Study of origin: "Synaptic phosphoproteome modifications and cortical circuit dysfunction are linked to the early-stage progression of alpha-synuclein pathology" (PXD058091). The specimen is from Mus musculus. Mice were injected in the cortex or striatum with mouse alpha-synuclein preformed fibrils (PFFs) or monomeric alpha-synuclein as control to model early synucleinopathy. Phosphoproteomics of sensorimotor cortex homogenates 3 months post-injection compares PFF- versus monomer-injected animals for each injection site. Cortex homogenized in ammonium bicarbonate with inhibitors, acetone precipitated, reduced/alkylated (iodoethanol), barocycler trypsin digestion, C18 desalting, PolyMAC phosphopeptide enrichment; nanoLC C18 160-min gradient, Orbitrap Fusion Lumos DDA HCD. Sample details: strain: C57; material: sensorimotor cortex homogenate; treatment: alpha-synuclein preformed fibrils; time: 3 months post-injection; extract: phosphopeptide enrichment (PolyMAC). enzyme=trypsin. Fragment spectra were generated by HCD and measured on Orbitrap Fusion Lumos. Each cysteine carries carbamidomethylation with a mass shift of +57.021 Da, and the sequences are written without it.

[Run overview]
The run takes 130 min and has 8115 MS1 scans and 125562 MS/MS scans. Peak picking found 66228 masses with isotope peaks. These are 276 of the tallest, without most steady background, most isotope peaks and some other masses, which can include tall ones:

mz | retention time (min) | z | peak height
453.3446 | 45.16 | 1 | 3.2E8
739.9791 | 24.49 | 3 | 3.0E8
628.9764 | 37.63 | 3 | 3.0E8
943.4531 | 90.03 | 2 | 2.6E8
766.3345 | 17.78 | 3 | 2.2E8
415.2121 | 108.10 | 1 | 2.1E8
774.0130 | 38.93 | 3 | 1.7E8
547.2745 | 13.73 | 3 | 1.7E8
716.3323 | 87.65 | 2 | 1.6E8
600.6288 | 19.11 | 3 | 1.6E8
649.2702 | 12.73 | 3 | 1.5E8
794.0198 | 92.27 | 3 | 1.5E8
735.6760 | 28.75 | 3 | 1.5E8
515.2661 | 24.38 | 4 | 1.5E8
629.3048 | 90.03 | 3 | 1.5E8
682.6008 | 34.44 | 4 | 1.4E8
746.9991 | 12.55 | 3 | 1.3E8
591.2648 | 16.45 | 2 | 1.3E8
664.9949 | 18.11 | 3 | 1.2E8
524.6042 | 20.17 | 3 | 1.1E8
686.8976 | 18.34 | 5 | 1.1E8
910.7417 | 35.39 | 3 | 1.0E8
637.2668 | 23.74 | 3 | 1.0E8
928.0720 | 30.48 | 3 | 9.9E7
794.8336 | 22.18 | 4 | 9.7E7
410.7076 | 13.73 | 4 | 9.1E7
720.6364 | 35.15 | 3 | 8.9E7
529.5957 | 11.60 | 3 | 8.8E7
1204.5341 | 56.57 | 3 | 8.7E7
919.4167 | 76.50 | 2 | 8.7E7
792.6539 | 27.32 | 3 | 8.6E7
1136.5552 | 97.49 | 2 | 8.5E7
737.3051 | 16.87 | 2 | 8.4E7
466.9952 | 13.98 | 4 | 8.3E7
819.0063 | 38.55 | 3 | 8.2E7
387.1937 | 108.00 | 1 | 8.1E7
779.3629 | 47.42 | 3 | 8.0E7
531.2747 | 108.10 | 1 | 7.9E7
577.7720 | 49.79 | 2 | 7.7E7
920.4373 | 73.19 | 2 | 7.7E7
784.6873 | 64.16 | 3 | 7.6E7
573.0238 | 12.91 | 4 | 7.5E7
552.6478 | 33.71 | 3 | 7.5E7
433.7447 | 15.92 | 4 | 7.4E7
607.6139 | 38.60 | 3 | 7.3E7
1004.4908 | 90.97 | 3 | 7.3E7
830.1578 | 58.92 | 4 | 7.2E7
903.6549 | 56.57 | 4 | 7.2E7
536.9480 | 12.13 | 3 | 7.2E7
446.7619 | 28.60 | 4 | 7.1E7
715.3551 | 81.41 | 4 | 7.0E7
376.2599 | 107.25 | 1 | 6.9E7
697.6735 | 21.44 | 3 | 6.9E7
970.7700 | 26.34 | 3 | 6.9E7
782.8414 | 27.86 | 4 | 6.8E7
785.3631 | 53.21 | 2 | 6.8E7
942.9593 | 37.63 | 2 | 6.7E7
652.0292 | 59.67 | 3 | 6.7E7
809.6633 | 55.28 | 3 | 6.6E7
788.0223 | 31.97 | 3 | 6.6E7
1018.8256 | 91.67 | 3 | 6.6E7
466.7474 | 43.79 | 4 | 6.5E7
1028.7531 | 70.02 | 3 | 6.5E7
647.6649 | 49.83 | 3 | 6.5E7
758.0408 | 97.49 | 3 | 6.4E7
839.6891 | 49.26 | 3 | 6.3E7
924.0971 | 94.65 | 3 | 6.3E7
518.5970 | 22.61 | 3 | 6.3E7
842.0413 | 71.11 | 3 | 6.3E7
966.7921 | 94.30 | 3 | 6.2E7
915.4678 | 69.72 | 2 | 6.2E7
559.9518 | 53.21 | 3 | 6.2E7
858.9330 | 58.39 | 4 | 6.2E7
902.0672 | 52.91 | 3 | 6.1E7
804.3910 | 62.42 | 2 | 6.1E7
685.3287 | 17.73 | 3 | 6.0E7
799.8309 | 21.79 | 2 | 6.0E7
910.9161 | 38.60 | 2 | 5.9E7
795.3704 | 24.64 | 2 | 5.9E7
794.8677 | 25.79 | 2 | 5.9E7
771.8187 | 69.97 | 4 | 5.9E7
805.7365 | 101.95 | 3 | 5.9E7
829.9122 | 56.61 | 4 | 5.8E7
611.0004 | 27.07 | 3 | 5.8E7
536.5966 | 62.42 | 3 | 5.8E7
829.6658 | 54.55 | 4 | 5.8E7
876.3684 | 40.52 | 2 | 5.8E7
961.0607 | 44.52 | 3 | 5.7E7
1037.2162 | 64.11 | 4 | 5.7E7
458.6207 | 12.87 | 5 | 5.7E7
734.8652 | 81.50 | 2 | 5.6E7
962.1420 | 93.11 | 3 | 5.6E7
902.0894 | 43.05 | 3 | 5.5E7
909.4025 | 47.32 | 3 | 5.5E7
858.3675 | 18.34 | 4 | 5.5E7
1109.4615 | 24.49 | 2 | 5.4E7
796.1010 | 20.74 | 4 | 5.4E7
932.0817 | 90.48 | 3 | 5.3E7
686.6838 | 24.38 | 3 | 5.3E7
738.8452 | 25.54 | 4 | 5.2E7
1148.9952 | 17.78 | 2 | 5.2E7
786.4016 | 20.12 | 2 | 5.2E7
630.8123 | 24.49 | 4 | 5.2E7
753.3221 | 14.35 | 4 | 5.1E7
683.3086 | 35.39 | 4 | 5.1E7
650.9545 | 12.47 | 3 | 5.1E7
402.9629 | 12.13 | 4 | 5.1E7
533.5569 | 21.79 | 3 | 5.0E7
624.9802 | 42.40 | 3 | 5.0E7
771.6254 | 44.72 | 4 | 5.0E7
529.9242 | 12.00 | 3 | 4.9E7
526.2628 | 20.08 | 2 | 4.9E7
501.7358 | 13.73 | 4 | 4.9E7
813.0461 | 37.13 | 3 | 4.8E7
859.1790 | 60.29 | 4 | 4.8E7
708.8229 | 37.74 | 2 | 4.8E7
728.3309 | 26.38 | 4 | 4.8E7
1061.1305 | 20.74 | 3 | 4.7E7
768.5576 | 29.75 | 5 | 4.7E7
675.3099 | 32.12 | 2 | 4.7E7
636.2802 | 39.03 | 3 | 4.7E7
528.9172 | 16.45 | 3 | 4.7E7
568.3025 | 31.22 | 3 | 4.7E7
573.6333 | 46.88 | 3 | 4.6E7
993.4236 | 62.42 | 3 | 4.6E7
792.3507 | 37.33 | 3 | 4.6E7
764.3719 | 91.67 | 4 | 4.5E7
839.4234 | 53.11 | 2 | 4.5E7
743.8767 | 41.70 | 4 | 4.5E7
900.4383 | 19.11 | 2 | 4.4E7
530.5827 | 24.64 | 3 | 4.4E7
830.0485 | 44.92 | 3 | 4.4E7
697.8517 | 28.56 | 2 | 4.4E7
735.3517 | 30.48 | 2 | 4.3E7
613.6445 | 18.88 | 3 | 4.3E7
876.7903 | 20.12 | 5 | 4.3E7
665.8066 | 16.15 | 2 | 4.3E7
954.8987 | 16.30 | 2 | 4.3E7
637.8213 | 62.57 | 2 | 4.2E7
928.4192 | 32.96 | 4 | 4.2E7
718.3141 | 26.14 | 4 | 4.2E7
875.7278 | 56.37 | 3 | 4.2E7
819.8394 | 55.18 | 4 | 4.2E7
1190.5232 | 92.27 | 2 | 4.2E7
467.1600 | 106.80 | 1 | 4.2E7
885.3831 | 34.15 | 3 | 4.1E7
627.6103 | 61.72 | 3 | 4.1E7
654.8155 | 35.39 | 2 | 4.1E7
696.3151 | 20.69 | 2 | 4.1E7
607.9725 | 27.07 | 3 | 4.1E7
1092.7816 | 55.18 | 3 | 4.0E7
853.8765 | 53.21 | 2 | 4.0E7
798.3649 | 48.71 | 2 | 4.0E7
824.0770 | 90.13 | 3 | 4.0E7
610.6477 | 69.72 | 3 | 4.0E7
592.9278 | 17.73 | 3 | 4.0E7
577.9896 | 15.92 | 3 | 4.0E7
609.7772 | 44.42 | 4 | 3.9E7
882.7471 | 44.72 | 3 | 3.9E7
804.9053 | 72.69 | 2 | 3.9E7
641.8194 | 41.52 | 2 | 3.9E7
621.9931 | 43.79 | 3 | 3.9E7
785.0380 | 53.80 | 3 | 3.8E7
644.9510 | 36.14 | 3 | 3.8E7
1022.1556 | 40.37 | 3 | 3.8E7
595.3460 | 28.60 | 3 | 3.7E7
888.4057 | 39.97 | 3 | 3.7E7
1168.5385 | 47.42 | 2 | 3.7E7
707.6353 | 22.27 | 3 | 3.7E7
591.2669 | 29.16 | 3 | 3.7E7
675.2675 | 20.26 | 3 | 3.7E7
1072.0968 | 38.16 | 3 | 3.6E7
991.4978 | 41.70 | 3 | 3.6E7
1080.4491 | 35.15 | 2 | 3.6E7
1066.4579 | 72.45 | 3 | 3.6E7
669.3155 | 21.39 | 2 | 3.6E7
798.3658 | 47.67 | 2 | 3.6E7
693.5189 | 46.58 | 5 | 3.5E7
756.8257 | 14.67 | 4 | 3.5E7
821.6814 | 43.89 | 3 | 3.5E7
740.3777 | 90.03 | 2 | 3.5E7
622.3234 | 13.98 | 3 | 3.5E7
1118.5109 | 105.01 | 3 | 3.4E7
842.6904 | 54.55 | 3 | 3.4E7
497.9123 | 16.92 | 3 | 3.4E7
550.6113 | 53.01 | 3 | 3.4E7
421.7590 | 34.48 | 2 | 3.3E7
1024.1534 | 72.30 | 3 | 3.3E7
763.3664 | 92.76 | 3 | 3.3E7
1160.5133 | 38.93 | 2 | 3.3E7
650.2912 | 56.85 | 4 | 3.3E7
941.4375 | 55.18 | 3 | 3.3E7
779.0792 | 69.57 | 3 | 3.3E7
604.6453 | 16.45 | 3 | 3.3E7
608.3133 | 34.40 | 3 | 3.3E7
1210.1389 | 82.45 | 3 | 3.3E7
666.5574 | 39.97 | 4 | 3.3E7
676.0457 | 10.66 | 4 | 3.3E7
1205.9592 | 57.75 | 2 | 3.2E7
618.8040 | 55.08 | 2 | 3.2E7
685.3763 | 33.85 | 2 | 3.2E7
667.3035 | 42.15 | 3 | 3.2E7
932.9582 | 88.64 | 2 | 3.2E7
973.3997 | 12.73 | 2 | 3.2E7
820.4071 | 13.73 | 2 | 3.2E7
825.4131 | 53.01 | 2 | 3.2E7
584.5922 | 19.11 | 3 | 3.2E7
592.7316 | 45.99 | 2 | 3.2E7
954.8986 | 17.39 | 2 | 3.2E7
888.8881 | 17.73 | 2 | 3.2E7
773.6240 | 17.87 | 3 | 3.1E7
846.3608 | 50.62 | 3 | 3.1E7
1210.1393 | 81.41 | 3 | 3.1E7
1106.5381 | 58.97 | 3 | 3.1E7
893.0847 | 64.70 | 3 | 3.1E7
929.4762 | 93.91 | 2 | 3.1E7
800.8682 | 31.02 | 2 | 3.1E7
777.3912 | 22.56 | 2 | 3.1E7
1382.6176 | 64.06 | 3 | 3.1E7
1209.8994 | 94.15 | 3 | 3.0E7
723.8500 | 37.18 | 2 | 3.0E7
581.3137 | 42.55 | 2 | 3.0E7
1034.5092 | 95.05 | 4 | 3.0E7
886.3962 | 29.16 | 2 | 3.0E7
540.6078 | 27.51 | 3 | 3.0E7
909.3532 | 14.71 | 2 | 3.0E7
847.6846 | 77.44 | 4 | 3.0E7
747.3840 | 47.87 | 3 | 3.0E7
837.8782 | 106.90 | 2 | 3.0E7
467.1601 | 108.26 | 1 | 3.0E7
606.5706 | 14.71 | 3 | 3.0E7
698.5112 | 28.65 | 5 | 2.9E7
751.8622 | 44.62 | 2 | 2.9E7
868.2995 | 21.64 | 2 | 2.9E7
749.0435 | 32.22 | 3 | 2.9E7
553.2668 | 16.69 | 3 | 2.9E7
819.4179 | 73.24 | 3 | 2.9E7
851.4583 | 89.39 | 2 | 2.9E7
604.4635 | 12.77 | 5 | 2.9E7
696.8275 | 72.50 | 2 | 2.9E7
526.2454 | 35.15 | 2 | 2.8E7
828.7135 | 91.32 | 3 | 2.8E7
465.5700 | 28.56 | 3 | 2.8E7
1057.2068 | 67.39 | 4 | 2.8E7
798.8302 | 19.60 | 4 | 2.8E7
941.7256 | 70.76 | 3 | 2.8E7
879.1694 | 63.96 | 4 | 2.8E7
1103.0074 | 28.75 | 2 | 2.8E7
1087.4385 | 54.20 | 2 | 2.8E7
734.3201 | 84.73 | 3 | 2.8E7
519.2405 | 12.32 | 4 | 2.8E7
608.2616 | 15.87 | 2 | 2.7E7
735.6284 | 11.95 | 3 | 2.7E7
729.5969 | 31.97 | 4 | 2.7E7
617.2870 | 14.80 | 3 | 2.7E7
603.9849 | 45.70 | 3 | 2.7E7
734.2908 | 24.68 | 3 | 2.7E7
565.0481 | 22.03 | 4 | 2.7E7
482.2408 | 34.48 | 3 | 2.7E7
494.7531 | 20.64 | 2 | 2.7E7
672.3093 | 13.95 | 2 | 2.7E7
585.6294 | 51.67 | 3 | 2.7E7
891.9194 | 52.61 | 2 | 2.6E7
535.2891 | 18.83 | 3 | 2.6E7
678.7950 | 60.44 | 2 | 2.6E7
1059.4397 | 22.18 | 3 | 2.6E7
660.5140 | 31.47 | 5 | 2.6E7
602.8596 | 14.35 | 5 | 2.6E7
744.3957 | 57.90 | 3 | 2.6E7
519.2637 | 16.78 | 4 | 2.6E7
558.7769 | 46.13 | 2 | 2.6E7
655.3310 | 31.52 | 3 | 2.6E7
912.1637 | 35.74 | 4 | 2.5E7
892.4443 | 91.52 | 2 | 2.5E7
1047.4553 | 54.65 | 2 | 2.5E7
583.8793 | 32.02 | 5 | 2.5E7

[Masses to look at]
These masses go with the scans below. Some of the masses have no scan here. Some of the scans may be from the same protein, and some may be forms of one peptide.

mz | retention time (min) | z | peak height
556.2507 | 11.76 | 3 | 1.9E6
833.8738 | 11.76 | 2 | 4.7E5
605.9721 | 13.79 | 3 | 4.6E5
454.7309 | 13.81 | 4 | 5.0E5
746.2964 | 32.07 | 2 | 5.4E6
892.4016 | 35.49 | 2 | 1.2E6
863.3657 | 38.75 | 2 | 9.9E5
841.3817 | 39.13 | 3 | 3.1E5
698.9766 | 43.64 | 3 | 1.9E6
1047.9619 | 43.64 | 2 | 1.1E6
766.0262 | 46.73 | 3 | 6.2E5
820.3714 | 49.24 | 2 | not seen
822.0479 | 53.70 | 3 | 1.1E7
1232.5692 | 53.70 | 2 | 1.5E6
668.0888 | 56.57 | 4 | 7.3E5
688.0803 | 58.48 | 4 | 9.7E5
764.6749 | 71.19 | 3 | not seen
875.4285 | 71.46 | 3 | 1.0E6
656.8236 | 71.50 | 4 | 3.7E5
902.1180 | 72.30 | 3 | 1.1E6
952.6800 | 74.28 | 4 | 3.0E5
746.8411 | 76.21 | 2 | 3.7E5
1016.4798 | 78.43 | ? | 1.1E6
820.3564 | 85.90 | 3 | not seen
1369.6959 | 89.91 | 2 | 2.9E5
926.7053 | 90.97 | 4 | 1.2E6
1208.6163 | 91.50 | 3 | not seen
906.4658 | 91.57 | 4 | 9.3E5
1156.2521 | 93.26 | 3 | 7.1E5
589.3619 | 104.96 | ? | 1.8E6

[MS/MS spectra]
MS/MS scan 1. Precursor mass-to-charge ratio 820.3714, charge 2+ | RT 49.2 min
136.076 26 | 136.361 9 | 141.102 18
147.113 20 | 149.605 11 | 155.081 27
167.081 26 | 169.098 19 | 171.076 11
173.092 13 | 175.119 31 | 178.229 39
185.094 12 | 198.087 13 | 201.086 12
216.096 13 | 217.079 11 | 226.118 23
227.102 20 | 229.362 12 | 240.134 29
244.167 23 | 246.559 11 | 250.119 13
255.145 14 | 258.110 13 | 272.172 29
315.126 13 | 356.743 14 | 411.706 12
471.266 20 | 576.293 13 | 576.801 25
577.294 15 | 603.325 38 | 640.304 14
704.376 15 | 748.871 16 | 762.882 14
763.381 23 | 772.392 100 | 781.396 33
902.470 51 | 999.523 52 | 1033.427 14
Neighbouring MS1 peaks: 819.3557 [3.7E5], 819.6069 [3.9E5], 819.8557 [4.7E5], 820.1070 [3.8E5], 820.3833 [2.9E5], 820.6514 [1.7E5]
Rank 1: LSGDTS[Phospho]PPTTPSFPR
Chance of being right: 70%
Could also be: LSGDT[Phospho]SPPTTPSFPR (10%); LS[Phospho]GDTSPPTTPSFPR (5%)
Fragment assignments (first sequence):
ion	m/z
y1	175.119
b3-H2O	240.134
y2-NH3	255.145
y2	272.172
y5	603.325
y6	704.376
y8	902.470
y9	999.523

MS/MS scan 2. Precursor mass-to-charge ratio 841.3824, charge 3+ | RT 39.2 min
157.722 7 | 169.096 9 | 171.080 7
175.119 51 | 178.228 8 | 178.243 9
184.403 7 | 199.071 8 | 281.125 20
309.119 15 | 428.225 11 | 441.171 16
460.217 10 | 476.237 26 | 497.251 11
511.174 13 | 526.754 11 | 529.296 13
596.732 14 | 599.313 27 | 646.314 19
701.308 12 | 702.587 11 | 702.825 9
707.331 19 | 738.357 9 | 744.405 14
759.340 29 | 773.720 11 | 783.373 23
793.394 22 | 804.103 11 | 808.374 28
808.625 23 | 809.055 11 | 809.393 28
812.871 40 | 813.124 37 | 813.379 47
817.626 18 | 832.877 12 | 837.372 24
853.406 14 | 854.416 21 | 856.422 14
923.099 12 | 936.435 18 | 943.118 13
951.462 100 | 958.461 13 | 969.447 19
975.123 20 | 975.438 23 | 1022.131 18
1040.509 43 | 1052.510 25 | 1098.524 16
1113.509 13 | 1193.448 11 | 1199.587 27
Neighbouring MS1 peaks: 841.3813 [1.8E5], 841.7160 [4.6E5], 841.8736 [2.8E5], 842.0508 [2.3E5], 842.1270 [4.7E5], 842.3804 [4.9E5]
Rank 1: SSPRS[Phospho]PTNSSEIFTPAHEENVR
Chance of being right: 75%
Fragment assignments:
ion	m/z
y1	175.119
b4	428.225
y8 2+	476.237
b5-H3PO4	497.251
y9 2+	526.754
b11-H2O 2+	596.732
y5	646.314
y6	783.373
b8-H3PO4	809.393
y7-NH3	837.372
y7	854.416
y8	951.462
y9	1052.510
b11-NH3	1193.448
y10	1199.587

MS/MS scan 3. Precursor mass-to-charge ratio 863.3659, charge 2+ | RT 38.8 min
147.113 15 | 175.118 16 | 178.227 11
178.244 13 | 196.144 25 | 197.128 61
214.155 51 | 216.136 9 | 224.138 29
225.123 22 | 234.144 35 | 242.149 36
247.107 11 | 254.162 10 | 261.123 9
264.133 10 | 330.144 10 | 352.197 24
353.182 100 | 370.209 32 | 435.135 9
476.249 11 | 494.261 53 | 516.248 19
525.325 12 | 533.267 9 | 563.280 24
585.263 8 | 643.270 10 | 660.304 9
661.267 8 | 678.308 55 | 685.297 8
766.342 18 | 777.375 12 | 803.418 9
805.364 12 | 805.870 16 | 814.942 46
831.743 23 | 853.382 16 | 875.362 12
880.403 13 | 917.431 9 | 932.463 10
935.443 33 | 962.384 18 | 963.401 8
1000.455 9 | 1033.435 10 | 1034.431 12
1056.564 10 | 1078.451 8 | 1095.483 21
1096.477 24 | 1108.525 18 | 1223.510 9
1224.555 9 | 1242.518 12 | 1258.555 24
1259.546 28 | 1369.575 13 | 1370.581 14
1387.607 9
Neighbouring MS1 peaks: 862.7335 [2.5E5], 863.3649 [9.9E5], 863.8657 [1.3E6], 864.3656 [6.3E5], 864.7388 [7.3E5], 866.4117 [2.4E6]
Rank 1: QLQYCASVDS[Phospho]PYSK
Chance of being right: 99%
Fragment assignments:
ion	m/z
y1	147.113
a2	214.155
y2-H2O	216.136
b2-H2O	224.138
b2-NH3	225.123
y2	234.144
b2	242.149
int(PY)	261.123
b3-H2O	352.197
b3-NH3	353.182
b3	370.209
y4-H2O	476.249
y4	494.261
b4-NH3	516.248
b4	533.267
y5-H3PO4	563.280
y5	661.267
y6-H3PO4	678.308
y7-H3PO4	777.375
y7	875.362
y9-H3PO4	935.443
y8	962.384
y9	1033.435
y9 iso1	1034.431
y10-H3PO4	1095.483
y10-H3PO4 iso1	1096.477
y11-H3PO4	1258.555

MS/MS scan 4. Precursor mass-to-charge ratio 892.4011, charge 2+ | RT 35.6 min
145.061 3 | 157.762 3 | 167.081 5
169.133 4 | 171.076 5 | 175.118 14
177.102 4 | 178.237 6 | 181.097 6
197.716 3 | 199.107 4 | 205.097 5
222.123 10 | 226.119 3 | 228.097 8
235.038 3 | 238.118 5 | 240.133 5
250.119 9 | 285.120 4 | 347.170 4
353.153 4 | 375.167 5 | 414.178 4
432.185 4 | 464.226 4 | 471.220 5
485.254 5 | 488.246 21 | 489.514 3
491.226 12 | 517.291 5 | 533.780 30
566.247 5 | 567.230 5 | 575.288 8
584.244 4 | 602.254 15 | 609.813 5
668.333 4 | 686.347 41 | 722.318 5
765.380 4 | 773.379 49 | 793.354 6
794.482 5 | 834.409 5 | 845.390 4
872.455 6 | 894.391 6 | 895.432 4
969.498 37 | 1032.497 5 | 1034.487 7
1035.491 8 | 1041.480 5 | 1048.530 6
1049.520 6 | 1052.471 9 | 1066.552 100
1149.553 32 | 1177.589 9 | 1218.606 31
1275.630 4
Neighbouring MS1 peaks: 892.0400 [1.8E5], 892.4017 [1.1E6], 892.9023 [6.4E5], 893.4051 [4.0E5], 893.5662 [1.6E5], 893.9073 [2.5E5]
Rank 1: FGST[Phospho]GSTPPVSPTPSER
Chance of being right: 40%
Could also be: FGSTGST[Phospho]PPVSPTPSER (25%); FGS[Phospho]TGSTPPVSPTPSER (20%); FGSTGS[Phospho]TPPVSPTPSER (15%)
Fragment assignments (first sequence):
ion	m/z
int(GS)	145.061
y1	175.118
a2	177.102
int(TP-H2O)	181.097
int(TP)	199.107
b2	205.097
b4-H3PO4	375.167
b5-H3PO4	432.185
y4-NH3	471.220
y9 2+	485.254
y4	488.246
y10 2+	533.780
y6-H2O	668.333
y6	686.347
y7	773.379
y8	872.455
y9	969.498
y10-NH3	1049.520
y10	1066.552

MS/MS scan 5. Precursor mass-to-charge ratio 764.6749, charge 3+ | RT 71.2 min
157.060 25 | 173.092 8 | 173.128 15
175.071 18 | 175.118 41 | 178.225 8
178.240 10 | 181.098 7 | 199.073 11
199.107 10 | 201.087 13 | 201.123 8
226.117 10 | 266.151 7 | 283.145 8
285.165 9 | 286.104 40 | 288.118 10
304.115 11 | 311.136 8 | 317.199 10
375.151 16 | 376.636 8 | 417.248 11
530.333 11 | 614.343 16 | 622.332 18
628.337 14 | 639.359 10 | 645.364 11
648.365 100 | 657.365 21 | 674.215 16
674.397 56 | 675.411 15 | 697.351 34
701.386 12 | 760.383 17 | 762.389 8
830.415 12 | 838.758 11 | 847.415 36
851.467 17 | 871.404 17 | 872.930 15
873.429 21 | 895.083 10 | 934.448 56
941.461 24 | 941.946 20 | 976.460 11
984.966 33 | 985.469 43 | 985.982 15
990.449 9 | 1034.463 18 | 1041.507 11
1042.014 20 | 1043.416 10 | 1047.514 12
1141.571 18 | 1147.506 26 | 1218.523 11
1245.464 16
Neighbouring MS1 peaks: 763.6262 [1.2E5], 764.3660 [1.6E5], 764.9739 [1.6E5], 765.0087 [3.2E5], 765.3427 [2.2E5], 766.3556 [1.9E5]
Rank 1: RQLS[Phospho]FSEDSDLSSDDILER
Chance of being right: 80%
Could also be: RQLSFS[Phospho]EDSDLSSDDILER (15%)
Fragment assignments (first sequence):
ion	m/z
y1	175.118
b2	285.165
y3	417.248
y4	530.333
b5-H3PO4	614.343
y5-NH3	628.337
y5	645.364
b6-H3PO4	701.386
y6	760.383
b7-H3PO4	830.415
y7	847.415
y8	934.448
b8	1043.416
y9	1047.514
b10-H3PO4	1147.506
b10	1245.464

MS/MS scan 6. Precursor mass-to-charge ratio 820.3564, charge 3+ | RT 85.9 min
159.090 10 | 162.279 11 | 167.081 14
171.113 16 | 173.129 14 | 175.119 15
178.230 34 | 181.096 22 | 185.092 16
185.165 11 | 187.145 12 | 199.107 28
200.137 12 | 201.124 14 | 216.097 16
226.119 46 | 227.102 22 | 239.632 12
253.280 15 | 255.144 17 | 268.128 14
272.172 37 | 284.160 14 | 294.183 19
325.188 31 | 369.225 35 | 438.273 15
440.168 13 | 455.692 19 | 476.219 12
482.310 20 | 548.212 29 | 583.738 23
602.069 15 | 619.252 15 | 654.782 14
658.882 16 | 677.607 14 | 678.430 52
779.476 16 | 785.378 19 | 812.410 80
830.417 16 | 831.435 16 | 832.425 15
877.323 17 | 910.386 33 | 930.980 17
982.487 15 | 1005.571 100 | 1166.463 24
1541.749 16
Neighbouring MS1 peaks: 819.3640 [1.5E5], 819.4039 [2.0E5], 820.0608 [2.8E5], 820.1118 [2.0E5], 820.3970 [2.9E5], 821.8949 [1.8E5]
Rank 1: SHSFDMGDFAAAAAAVPGGYS[Phospho]PPR
Chance of being right: 90%
Fragment assignments:
ion	m/z
y1	175.119
y2-NH3	255.144
y2	272.172
int(AVPG)	325.188
y3	369.225
y8 2+	455.692
b10 2+	548.212
b11 2+	583.738
b12 2+	619.252
b13 2+	654.782
y8-H3PO4	812.410
b8	877.323
y8	910.386
b11	1166.463

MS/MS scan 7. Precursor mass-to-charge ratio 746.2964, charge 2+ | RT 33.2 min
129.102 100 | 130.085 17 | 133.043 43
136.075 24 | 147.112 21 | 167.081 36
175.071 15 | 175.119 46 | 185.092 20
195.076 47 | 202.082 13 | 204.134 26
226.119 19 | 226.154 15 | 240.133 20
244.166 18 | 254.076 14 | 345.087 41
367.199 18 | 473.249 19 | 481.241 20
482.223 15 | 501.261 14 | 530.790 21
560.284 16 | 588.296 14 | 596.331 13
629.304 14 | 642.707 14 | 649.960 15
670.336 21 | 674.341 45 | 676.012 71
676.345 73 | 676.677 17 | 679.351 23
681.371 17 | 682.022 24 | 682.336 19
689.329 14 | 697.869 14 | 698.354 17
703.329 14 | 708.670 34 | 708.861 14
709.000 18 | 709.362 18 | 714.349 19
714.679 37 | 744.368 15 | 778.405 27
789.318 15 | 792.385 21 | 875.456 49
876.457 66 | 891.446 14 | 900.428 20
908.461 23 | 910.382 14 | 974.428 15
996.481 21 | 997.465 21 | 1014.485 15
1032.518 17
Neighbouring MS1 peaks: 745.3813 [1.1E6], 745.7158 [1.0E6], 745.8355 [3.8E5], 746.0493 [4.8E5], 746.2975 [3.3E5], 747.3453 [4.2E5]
Rank 1: DSCSS[Phospho]PPSLNYGK
Chance of being right: 45%
Could also be: DSCS[Phospho]SPPSLNYGK (40%); DS[Phospho]CSSPPSLNYGK (10%)
Fragment assignments (first sequence):
ion	m/z
y1-H2O	129.102
y1-NH3	130.085
immonium C(cam)	133.043
immonium Y	136.075
y1	147.112
a2	175.071
y2	204.134
b3-H2O	345.087
y3	367.199
y4	481.241
y7	778.405
y8	875.456

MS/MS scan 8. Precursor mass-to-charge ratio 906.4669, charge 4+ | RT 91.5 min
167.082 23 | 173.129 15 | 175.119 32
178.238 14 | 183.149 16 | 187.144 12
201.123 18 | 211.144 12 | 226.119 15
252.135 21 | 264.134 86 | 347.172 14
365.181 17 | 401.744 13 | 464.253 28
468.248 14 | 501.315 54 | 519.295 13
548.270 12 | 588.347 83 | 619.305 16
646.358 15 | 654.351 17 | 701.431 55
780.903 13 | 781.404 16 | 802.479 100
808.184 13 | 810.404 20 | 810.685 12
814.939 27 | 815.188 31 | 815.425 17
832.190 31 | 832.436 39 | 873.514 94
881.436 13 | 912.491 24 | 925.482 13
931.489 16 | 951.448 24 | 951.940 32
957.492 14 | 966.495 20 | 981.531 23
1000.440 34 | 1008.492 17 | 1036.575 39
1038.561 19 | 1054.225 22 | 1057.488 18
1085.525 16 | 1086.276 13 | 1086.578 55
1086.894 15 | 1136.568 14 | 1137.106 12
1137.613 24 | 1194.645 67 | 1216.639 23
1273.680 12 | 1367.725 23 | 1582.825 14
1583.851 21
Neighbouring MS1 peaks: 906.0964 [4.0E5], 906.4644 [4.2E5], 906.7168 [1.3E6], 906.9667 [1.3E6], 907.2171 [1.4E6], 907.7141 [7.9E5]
Rank 1: VTS[Phospho]PPTVQSTISSSPIHQLSSTIGTYATLSPTKR
Chance of being right: 55%
Could also be: VTSPPTVQS[Phospho]TISSSPIHQLSSTIGTYATLSPTKR (10%); VTSPPT[Phospho]VQSTISSSPIHQLSSTIGTYATLSPTKR (10%)
Fragment assignments (first sequence):
ion	m/z
a2	173.129
y1	175.119
int(PI-CO)	183.149
b2	201.123
int(PI)	211.144
y7 2+	401.744
b5-H3PO4	464.253
y4	501.315
y5	588.347
y18 3+	654.351
y6	701.431
y7	802.479
y8	873.514
y17 2+	912.491
y9	1036.575
y10	1137.613
y11	1194.645
y23 2+	1216.639
y15	1582.825

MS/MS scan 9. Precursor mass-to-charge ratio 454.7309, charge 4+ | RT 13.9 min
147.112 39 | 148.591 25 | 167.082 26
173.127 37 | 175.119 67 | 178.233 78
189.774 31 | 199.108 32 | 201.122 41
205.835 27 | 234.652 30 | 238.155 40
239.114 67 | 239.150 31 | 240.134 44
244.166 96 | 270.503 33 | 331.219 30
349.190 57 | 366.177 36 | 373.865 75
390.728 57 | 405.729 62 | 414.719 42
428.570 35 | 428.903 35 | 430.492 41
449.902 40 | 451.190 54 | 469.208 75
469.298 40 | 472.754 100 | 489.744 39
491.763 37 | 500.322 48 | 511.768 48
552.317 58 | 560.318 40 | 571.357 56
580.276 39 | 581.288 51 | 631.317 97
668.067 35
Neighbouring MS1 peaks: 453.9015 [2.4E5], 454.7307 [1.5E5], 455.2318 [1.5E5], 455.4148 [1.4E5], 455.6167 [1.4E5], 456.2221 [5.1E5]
Rank 1: HTETVDKGLS[Phospho]PAQKPK
Chance of being right: 85%
Fragment assignments:
ion	m/z
y1	147.112
b2	239.114
y2	244.166
y12 3+	449.902
b4-H2O	451.190
b4	469.208
y4	500.322
y5	571.357

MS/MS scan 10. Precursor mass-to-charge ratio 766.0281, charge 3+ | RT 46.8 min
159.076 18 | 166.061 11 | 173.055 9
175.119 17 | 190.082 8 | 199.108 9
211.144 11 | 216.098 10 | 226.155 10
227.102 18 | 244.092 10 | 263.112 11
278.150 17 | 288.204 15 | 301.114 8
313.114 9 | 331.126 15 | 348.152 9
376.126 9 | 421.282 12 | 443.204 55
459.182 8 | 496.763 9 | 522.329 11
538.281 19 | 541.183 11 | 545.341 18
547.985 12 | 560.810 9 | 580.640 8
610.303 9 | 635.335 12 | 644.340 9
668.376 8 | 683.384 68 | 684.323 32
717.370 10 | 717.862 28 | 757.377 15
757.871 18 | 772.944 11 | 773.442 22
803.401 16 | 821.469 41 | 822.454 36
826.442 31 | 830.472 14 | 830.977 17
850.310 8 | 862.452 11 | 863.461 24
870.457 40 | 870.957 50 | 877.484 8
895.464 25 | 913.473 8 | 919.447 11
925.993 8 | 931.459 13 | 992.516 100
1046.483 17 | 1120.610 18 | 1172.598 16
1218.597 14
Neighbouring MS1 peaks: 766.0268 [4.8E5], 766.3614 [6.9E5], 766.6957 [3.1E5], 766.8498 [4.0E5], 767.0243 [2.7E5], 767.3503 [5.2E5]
Rank 1: SAGDQPPLLTPKS[Phospho]PS[Phospho]DKELR
Chance of being right: 35%
Could also be: SAGDQPPLLT[Phospho]PKSPS[Phospho]DKELR (30%); SAGDQPPLLT[Phospho]PKS[Phospho]PSDKELR (25%)
Fragment assignments (first sequence):
ion	m/z
b2	159.076
y1	175.119
b3	216.098
y2	288.204
b4-H2O	313.114
b4	331.126
b5	459.182
y4	545.341
y7-H3PO4	826.442
y15-H3PO4 2+	870.457
y15-H3PO4 2+ iso1	870.957
y15 2+	919.447
y10-H3PO4	1218.597

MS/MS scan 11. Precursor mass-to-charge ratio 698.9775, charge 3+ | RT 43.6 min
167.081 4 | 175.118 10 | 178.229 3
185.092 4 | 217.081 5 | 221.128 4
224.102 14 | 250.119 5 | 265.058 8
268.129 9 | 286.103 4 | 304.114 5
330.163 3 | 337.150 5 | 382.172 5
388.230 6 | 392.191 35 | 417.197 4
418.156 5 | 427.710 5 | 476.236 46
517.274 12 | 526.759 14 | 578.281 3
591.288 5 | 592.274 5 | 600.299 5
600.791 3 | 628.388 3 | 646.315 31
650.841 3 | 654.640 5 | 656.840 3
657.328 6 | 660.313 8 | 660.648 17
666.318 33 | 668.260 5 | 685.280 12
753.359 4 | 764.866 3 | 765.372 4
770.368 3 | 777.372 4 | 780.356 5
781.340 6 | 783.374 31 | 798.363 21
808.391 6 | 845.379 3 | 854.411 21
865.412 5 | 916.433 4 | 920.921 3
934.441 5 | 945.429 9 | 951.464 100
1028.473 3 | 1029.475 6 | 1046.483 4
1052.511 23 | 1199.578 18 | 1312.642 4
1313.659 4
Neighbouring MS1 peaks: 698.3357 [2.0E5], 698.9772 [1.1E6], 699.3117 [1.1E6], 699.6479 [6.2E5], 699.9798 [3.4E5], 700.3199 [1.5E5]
Rank 1: S[Phospho]PTNSSEIFTPAHEENVR
Chance of being right: 95%
Fragment assignments:
ion	m/z
b2-H3PO4	167.081
y1	175.118
int(SE)	217.081
b2	265.058
b3-H3PO4	268.129
int(SSE-H2O)	286.103
int(SSE)	304.114
int(SEI)	330.163
b4-H3PO4	382.172
y3	388.230
y6 2+	392.191
int(SSEI)	417.197
int(NSSE)	418.156
y7 2+	427.710
y8 2+	476.236
y4	517.274
y9 2+	526.759
y10-H2O 2+	591.288
y10 2+	600.299
y5	646.315
y11 2+	656.840
precursor-H3PO4 3+	666.318
b7-H3PO4	685.280
y13 2+	764.866
y6-H2O	765.372
y6	783.374
b8-H3PO4	798.363
y14 2+	808.391
y7	854.411
y15 2+	865.412
y8-NH3	934.441
b9-H3PO4	945.429
y8	951.464
b10-H3PO4	1046.483
y9	1052.511
y10	1199.578

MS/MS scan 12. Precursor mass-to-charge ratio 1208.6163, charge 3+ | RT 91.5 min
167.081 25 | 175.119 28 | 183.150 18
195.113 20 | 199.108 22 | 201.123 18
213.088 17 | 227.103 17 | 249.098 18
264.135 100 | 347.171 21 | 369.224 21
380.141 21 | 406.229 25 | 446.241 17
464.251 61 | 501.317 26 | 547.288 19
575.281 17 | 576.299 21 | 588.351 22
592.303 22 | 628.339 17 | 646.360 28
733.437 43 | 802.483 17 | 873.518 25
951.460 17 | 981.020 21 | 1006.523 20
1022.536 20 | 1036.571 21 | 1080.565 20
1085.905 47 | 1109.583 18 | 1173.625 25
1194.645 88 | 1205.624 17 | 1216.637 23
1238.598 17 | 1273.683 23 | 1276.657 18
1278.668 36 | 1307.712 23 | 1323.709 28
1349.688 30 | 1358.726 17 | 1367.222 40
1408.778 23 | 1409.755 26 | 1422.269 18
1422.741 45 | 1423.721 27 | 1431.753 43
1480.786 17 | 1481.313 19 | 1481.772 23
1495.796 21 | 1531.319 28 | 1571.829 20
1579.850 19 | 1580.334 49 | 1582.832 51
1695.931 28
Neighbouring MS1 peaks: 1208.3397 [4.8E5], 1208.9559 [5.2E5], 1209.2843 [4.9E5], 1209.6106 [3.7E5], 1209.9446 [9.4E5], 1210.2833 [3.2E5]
Rank 1: VTS[Phospho]PPTVQSTISSSPIHQLSSTIGTYATLSPTKR with an M+1 precursor
Chance of being right: 85%
Could also be: VTS[Phospho]PPTVQ[Deamidated]STISSSPIHQLSSTIGTYATLSPTKR (10%)
Fragment assignments (first sequence):
ion	m/z
y1	175.119
int(PP)	195.113
int(PT)	199.108
b2	201.123
b5-H3PO4	464.251
y4	501.317
y5	588.351
y7	802.483
y8	873.518
y18 2+	981.020
y9	1036.571
y31 3+	1085.905
b22-H3PO4 2+	1109.583
y11	1194.645
y23 2+	1216.637
y12	1307.712
y25 2+	1323.709
y26-NH3 2+	1358.726
y26 2+	1367.222
y13	1408.778
y27-H2O 2+	1422.269
y27-NH3 2+	1422.741
y28 2+	1480.786
y14	1495.796
y29 2+	1531.319
y30 2+	1579.850
y15	1582.832
y16	1695.931

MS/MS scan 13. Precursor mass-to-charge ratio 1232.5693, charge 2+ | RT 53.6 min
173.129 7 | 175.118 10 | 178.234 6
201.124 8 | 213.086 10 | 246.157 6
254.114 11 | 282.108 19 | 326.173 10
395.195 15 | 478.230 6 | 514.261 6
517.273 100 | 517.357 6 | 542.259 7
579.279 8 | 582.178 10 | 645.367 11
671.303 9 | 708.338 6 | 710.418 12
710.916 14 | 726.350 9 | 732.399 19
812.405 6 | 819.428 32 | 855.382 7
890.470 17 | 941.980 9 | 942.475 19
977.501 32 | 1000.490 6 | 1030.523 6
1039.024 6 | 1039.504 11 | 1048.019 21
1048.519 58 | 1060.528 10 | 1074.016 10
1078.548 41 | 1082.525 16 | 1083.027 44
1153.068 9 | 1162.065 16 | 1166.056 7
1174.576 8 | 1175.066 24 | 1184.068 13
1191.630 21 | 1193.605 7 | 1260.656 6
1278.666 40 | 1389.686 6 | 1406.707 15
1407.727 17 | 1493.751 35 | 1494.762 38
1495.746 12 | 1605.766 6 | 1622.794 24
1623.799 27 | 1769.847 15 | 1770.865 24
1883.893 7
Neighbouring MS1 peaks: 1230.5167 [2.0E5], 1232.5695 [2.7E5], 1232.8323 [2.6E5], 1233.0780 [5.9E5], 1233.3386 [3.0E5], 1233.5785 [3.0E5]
Rank 1: TTS[Phospho]PDLFESQSLTSASSKPSSAR
Chance of being right: 95%
Fragment assignments:
ion	m/z
int(SL-CO)	173.129
y1	175.118
int(SL)	201.124
int(PD)	213.086
y2	246.157
int(PDL)	326.173
y5	517.273
b5	582.178
y6	645.367
y7	732.399
y8	819.428
y9	890.470
y18 2+	941.980
y18 2+ iso1	942.475
y10	977.501
y20-H2O 2+	1039.024
y20-NH3 2+	1039.504
y20 2+	1048.019
y11-H2O	1060.528
y11	1078.548
y21-H3PO4 2+	1082.525
y12	1191.630
y13-H2O	1260.656
y13	1278.666
y14-NH3	1389.686
y14	1406.707
y15	1493.751
y15 iso1	1494.762
y16-NH3	1605.766
y16	1622.794
y16 iso1	1623.799
y17	1769.847
y17 iso1	1770.865

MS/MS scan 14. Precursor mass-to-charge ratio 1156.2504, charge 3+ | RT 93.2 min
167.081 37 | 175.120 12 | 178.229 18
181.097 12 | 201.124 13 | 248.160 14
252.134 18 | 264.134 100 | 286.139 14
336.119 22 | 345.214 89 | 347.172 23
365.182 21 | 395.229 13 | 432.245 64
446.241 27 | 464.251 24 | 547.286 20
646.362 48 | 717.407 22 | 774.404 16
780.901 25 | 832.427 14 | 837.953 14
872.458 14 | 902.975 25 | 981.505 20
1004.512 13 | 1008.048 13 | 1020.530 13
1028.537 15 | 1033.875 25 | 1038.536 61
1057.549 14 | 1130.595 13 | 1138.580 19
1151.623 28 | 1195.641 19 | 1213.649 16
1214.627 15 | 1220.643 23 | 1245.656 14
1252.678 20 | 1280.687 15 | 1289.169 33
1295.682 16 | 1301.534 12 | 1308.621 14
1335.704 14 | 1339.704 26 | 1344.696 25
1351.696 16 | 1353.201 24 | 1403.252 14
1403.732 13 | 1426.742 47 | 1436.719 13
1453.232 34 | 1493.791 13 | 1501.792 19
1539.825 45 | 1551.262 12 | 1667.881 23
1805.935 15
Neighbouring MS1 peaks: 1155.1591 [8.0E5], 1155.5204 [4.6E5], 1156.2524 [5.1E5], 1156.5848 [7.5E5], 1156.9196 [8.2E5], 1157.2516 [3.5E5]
Rank 1: VTS[Phospho]PPTVQSTISSSPIHQLSSTIGTYATLSPTK
Chance of being right: 90%
Fragment assignments:
ion	m/z
b2	201.124
y2	248.160
int(SPT)	286.139
y3	345.214
int(PPTV)	395.229
y4	432.245
b5-H3PO4	464.251
y7	717.407
y17 2+	902.975
y19 2+	1008.048
y10-H2O	1020.530
y30 3+	1033.875
y10	1038.536
y22 2+	1138.580
y11	1151.623
y24 2+	1245.656
y12	1252.678
y25 2+	1289.169
y13	1339.704
y26-NH3 2+	1344.696
y26 2+	1353.201
y14	1426.742
y29 2+	1501.792
y15	1539.825
y16	1667.881

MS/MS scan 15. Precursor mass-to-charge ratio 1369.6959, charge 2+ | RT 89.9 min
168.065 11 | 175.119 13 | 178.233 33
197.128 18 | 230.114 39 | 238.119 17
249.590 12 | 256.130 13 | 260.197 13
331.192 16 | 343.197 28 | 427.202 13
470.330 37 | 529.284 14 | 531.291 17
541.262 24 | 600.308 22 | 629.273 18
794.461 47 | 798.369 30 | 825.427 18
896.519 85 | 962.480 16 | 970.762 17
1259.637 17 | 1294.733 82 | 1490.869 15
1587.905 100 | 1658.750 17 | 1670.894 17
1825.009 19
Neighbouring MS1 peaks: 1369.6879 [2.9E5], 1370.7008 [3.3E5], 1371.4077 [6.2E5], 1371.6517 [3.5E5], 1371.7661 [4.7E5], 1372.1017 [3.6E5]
Rank 1: TQLWASEPGT[Phospho]PPVPTSLPSQNPILK
Chance of being right: 55%
Could also be: TQLWAS[Phospho]EPGTPPVPTSLPSQNPILK (30%)
Fragment assignments (first sequence):
ion	m/z
int(PV)	197.128
b2	230.114
y2	260.197
b3	343.197
y4	470.330
b4	529.284
b5	600.308
int(PGT[Phospho]PPV)	629.273
y15 2+	794.461
b7-H2O	798.369
y8	896.519
y12	1294.733
y14	1490.869
y15	1587.905
y18-H3PO4	1825.009

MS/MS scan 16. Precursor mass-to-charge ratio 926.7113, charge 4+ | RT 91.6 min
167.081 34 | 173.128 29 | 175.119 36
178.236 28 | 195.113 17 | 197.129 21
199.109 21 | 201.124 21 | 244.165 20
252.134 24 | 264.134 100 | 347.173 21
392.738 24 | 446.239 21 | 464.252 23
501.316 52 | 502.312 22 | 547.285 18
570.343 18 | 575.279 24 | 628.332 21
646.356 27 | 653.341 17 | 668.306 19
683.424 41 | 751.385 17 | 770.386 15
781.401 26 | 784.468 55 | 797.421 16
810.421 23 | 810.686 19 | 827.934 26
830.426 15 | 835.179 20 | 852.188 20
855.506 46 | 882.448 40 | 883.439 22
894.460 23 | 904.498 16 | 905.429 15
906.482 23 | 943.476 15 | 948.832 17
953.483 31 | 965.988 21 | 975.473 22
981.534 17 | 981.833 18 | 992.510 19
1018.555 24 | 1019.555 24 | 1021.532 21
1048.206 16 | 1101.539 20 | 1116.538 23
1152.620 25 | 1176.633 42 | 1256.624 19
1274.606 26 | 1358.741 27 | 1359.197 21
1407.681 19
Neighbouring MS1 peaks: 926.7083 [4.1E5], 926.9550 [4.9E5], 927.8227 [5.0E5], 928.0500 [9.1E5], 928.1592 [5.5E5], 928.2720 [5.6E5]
Rank 1: VTS[Phospho]PPTVQSTISSSPIHQLSSTIGTYATLS[Phospho]PTKR with an M+1 precursor
Chance of being right: 40%
Could also be: VTSPPTVQSTISSSPIHQLS[Phospho]STIGTYATLS[Phospho]PTKR with an M+1 precursor (10%); VTSPPTVQS[Phospho]TISSSPIHQLSSTIGTYATLS[Phospho]PTKR with an M+1 precursor (10%); VTSPPTVQSTISSSPIHQLSS[Phospho]TIGTYATLS[Phospho]PTKR with an M+1 precursor (10%)
Fragment assignments (first sequence):
ion	m/z
a2	173.128
y1	175.119
b2	201.124
y7-H3PO4 2+	392.738
b5-H3PO4	464.252
y4	501.316
y5-H3PO4	570.343
y5	668.306
y6-H3PO4	683.424
y6	781.401
y7-H3PO4	784.468
y8-H3PO4	855.506
y7	882.448
y17-H2O 2+	943.476
y8	953.483
y9-H3PO4	1018.555
y9-H3PO4 iso1	1019.555
y9	1116.538
y11-H3PO4	1176.633
y23 2+	1256.624
y11	1274.606

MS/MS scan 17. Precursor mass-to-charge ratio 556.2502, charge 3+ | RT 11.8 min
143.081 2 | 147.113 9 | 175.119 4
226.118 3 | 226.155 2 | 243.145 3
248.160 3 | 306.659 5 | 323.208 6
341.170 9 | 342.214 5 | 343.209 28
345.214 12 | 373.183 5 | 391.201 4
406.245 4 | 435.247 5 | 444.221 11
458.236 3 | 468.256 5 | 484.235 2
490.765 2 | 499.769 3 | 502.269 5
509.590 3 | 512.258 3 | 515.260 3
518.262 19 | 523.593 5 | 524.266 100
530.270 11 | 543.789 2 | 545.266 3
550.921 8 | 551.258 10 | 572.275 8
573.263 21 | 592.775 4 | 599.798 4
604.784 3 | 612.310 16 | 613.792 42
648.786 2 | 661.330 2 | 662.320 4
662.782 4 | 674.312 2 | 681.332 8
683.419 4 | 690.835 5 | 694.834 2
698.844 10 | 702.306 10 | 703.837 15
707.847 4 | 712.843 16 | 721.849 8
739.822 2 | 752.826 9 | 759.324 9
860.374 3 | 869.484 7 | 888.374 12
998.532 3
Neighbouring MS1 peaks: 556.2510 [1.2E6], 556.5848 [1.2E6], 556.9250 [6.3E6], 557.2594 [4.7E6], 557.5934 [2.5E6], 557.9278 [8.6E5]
Rank 1: AANKT[Phospho]PPKS[Phospho]PGDPAR
Chance of being right: 99%
Fragment assignments:
ion	m/z
b2	143.081
y1	175.119
y6 2+	306.659
int(PPK)	323.208
y7-H3PO4 2+	341.170
y3	343.209
y4	458.236
b5-H3PO4	468.256
y10-H3PO4 2+	502.269
y5	515.260
precursor-H3PO4 3+	523.593
y10 2+	551.258
y11-H3PO4 2+	592.775
y6	612.310
y7-H3PO4	681.332

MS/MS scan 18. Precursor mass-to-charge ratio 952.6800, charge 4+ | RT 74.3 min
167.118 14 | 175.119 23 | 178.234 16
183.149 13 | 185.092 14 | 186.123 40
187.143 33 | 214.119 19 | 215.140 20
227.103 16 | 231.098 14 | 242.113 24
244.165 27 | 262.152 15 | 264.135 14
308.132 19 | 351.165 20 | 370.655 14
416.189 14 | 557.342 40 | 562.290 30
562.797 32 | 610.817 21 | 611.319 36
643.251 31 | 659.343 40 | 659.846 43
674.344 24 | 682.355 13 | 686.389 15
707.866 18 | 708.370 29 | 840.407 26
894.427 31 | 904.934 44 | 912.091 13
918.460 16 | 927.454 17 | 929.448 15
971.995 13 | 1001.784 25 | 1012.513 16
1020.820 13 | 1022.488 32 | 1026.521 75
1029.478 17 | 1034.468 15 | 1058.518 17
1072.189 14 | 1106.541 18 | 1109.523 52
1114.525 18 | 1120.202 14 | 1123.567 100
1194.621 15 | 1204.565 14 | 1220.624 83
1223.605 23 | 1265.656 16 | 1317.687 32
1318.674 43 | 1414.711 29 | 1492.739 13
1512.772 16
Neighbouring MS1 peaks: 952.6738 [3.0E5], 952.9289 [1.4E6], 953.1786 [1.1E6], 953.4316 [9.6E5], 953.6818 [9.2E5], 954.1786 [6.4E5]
Rank 1: TLGS[Phospho]QSFNTSDSTMLTPPSS[Phospho]PPPPPPPNEEPATLR
Chance of being right: 10%
Could also be: TLGSQS[Phospho]FNTSDSTMLTPPSS[Phospho]PPPPPPPNEEPATLR (10%); TLGSQSFNTSDSTMLT[Phospho]PPSS[Phospho]PPPPPPPNEEPATLR (5%); TLGS[Phospho]QSFNTSDSTMLT[Phospho]PPSSPPPPPPPNEEPATLR (5%)
Fragment assignments (first sequence):
ion	m/z
y1	175.119
y3-H2O 2+	186.123
a2	187.143
b2	215.140
a3	244.165
y5	557.342
y10 2+	562.290
y10 2+ iso1	562.797
y11 2+	610.817
int(PPSS[Phospho]PP)	643.251
y12 2+	659.343
y12 2+ iso1	659.846
y6	686.389
y13 2+	707.866
y13 2+ iso1	708.370
y9	1026.521
y10-NH3	1106.541
y10	1123.567
y11	1220.624
y12	1317.687
y13	1414.711

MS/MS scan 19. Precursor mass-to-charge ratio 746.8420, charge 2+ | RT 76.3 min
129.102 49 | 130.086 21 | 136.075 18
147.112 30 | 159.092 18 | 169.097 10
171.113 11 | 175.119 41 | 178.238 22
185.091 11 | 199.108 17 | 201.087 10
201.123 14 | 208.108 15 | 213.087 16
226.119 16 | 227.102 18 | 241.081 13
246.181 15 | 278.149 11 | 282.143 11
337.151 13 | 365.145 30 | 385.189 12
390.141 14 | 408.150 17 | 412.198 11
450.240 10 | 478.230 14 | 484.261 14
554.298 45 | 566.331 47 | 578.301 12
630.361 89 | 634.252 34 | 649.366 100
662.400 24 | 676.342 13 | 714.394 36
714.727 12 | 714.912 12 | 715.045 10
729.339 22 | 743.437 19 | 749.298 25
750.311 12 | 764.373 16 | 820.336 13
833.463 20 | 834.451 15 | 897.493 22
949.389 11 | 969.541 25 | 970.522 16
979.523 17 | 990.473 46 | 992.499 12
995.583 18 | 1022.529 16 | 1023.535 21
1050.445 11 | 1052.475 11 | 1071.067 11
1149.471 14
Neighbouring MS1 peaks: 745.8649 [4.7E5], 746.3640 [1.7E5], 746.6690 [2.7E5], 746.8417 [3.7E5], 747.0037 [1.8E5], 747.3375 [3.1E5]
Rank 1: [Gln->pyro-Glu]-QGTSS[Phospho]PELPTWVK
Chance of being right: 75%
Could also be: [Gln->pyro-Glu]-QGTS[Phospho]SPELPTWVK (15%)
Fragment assignments (first sequence):
ion	m/z
y1-H2O	129.102
y1-NH3	130.086
y1	147.112
immonium W	159.092
y2	246.181
y5	630.361
y8	969.541

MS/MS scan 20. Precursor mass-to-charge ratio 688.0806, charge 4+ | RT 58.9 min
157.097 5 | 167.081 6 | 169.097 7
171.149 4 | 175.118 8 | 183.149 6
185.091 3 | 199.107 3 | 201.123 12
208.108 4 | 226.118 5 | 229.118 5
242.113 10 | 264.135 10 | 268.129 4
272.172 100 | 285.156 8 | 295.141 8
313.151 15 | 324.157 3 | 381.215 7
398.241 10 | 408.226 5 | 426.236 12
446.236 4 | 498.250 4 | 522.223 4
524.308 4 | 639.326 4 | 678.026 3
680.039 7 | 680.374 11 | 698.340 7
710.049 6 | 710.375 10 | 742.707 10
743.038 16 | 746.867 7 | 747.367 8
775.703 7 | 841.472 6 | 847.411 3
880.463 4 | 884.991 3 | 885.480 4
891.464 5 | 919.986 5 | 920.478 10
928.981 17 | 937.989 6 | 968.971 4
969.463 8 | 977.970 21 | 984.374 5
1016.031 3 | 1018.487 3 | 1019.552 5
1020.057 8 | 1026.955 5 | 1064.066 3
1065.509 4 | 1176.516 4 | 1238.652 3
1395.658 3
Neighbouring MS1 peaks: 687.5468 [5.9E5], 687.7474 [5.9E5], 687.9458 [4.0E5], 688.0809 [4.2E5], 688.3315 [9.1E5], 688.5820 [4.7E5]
Rank 1: SGPALPPEGTLARS[Phospho]PS[Phospho]IDSIQKDPR
Chance of being right: 30%
Could also be: SGPALPPEGTLARS[Phospho]PSIDS[Phospho]IQKDPR (25%); SGPALPPEGT[Phospho]LARS[Phospho]PSIDSIQKDPR (15%); SGPALPPEGTLARSPS[Phospho]IDS[Phospho]IQKDPR (10%)
Fragment assignments (first sequence):
ion	m/z
y1	175.118
int(GPA)	226.118
b3	242.113
y2	272.172
a4	285.156
b4-H2O	295.141
b4	313.151
int(PPE)	324.157
a5	398.241
b5-H2O	408.226
b5	426.236
b15-H2O 2+	747.367
b17-H3PO4 2+	847.411

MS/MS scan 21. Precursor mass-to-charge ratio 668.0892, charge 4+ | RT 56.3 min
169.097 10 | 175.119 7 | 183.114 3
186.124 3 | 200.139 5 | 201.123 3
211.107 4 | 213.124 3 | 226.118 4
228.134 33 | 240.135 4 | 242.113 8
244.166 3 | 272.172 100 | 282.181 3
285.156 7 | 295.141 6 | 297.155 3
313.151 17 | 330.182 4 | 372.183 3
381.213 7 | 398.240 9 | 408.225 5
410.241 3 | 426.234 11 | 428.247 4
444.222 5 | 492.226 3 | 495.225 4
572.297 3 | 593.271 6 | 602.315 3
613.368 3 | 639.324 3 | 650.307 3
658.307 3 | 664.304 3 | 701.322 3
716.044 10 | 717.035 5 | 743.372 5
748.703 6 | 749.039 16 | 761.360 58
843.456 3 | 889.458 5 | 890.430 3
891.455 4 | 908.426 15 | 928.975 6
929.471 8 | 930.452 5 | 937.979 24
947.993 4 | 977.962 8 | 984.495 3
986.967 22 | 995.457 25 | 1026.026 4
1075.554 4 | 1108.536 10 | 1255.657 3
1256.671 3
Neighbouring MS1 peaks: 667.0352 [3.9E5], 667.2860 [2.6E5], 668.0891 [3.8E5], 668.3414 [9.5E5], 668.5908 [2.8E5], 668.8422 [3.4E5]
Rank 1: SGPALPPEGTLARS[Phospho]PSIDSIQKDPR
Chance of being right: 70%
Could also be: SGPALPPEGT[Phospho]LARSPSIDSIQKDPR (10%); SGPALPPEGTLARSPS[Phospho]IDSIQKDPR (5%)
Fragment assignments (first sequence):
ion	m/z
y1	175.119
int(GPA)	226.118
b3	242.113
y2	272.172
int(PAL)	282.181
a4	285.156
b4-H2O	295.141
b4	313.151
a5	398.240
b5-H2O	408.225
b5	426.234
y20 3+	748.703
y11	1255.657

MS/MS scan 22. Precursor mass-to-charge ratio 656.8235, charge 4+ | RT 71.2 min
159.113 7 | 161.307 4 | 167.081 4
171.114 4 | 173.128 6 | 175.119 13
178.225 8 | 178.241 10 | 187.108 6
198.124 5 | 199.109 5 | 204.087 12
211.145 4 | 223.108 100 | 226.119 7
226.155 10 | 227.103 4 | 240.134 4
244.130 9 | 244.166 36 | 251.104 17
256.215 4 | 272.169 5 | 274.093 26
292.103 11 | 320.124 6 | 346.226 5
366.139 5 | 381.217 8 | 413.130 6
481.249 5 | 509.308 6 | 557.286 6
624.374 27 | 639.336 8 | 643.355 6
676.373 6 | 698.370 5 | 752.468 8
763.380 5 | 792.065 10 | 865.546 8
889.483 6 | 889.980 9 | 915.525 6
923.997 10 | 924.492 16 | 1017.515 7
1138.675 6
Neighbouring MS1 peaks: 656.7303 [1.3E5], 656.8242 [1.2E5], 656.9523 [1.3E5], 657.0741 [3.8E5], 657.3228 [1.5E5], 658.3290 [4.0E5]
Rank 1: SYSVDKS[Phospho]PQDEGLCLLKPPSVPK
Chance of being right: 85%
Could also be: SYS[Phospho]VDKSPQDEGLCLLKPPSVPK (5%)
Fragment assignments (first sequence):
ion	m/z
int(SV-CO)	159.113
int(GL)	171.114
int(SV)	187.108
int(PQ-CO)	198.124
a2	223.108
int(PQ)	226.119
y2-H2O	226.155
int(DK)	244.130
y2	244.166
b2	251.104
b3-H2O	320.124
int(PPSV)	381.217
y5-H2O	509.308
y6	624.374
y7	752.468
y21 3+	792.065
y8	865.546
y16 2+	889.483
y16 2+ iso1	889.980
y17-H3PO4 2+	923.997
y17-H3PO4 2+ iso1	924.492
y10	1138.675

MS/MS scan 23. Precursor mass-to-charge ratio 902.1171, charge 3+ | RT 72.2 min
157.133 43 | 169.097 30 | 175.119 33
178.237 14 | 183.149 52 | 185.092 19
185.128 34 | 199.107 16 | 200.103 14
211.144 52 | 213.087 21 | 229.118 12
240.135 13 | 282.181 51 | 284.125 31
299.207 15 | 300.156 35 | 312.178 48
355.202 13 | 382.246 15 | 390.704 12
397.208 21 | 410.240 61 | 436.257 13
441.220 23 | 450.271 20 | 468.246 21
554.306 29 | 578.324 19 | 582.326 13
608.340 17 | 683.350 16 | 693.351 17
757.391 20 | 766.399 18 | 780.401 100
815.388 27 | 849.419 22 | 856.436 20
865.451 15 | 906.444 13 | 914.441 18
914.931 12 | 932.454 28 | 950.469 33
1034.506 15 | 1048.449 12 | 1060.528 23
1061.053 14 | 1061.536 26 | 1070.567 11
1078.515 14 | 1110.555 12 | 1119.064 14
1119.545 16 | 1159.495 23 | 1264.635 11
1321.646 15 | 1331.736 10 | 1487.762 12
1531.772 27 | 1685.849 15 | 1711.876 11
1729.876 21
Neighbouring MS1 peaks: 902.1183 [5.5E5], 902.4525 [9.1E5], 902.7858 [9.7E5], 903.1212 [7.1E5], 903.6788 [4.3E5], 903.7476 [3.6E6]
Rank 1: ALDPAPLAQPTPLGSVQTS[Phospho]PELEHR
Chance of being right: 98%
Fragment assignments:
ion	m/z
a2	157.133
int(PA)	169.097
y1	175.119
int(PL-CO)	183.149
int(DP-CO)	185.092
b2	185.128
int(PT)	199.107
int(AQ)	200.103
int(PL)	211.144
int(DP)	213.087
int(LD)	229.118
int(APL)	282.181
int(DPA)	284.125
b3	300.156
y2	312.178
y6 2+	390.704
b4	397.208
int(PLAQ)	410.240
y3	441.220
int(PAPLA)	450.271
b5	468.246
y4	554.306
int(PLGSVQ)	582.326
int(PLAQPT)	608.340
y5	683.350
y14-H3PO4 2+	766.399
y6	780.401
y14 2+	815.388
y7-H3PO4	849.419
y16-H3PO4 2+	865.451
y16 2+	914.441
y8-H3PO4	950.469
y8	1048.449
y9-H3PO4	1078.515
y20 2+	1119.064
y9-NH3	1159.495
y11-H3PO4	1264.635
y12-H3PO4	1321.646
y14-H3PO4	1531.772
y16-H3PO4	1729.876

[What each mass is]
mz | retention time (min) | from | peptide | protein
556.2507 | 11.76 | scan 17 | AANKT[Phospho]PPKS[Phospho]PGDPAR | Tppp
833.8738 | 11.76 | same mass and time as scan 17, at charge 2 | AANKT[Phospho]PPKS[Phospho]PGDPAR | Tppp
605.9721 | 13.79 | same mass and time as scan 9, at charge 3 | HTETVDKGLS[Phospho]PAQKPK | Znf638
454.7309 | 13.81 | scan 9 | HTETVDKGLS[Phospho]PAQKPK | Znf638
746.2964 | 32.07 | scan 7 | DSCSS[Phospho]PPSLNYGK (site uncertain) | Shroom2
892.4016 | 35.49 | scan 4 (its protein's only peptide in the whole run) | FGST[Phospho]GSTPPVSPTPSER (site uncertain) | Mrtfa (rests on one peptide)
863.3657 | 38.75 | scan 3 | QLQYCASVDS[Phospho]PYSK | Ctnnd2
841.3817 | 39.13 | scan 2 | SSPRS[Phospho]PTNSSEIFTPAHEENVR (uncertain) | Mcrip1, if the peptide is right
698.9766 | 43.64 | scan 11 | S[Phospho]PTNSSEIFTPAHEENVR | Mcrip1
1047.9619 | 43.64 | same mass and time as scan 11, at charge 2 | S[Phospho]PTNSSEIFTPAHEENVR | Mcrip1
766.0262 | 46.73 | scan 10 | SAGDQPPLLTPKS[Phospho]PS[Phospho]DKELR (site uncertain) | Mical3
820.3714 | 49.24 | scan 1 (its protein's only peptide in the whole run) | LSGDTS[Phospho]PPTTPSFPR (site uncertain) | L3mbtl3 (rests on one peptide)
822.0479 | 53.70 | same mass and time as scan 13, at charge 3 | TTS[Phospho]PDLFESQSLTSASSKPSSAR | Epn2
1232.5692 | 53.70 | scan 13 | TTS[Phospho]PDLFESQSLTSASSKPSSAR | Epn2
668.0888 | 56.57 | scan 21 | SGPALPPEGTLARS[Phospho]PSIDSIQKDPR (site uncertain) | Ctnnd2
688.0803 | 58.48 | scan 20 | SGPALPPEGTLARS[Phospho]PS[Phospho]IDSIQKDPR (only a guess) | Ctnnd2, if the peptide is right
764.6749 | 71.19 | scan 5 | RQLS[Phospho]FSEDSDLSSDDILER (site uncertain) | Mical3
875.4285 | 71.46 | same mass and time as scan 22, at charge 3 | SYSVDKS[Phospho]PQDEGLCLLKPPSVPK (site uncertain) | Mical3
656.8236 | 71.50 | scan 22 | SYSVDKS[Phospho]PQDEGLCLLKPPSVPK (site uncertain) | Mical3
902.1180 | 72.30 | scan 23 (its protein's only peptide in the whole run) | ALDPAPLAQPTPLGSVQTS[Phospho]PELEHR | Tmem266 (rests on one peptide)
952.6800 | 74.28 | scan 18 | TLGS[Phospho]QSFNTSDSTMLTPPSS[Phospho]PPPPPPPNEEPATLR (only a guess) | Mical3, if the peptide is right
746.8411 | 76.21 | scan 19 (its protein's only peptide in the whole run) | [Gln->pyro-Glu]-QGTSS[Phospho]PELPTWVK (site uncertain) | Palm3 (rests on one peptide)
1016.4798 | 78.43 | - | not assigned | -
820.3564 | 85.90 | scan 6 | SHSFDMGDFAAAAAAVPGGYS[Phospho]PPR | Lrfn2
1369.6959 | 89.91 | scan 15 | TQLWASEPGT[Phospho]PPVPTSLPSQNPILK (site uncertain) | Srrt
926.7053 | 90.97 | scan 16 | VTS[Phospho]PPTVQSTISSSPIHQLSSTIGTYATLS[Phospho]PTKR with an M+1 precursor (only a guess) | Ctnnd2, if the peptide is right
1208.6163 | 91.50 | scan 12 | VTS[Phospho]PPTVQSTISSSPIHQLSSTIGTYATLSPTKR with an M+1 precursor | Ctnnd2
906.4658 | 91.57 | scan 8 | VTS[Phospho]PPTVQSTISSSPIHQLSSTIGTYATLSPTKR (uncertain) | Ctnnd2, if the peptide is right
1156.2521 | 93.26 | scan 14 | VTS[Phospho]PPTVQSTISSSPIHQLSSTIGTYATLSPTK | Ctnnd2
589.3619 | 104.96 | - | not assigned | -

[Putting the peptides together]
- Scans 3, 12, 14 and 21: 4 peptides of Catenin delta-2 (Ctnnd2, O35927). These scans cover residues 328-361 and 502-540 of its 1247 residues. Scans 8, 16 and 20 may belong here too.
- Scans 5, 10 and 22: 3 peptides of [F-actin]-monooxygenase MICAL3 (Mical3, Q8CJ19). These scans cover residues 1363-1385, 1392-1411 and 1780-1798 of its 1993 residues. Scan 18 may belong here too.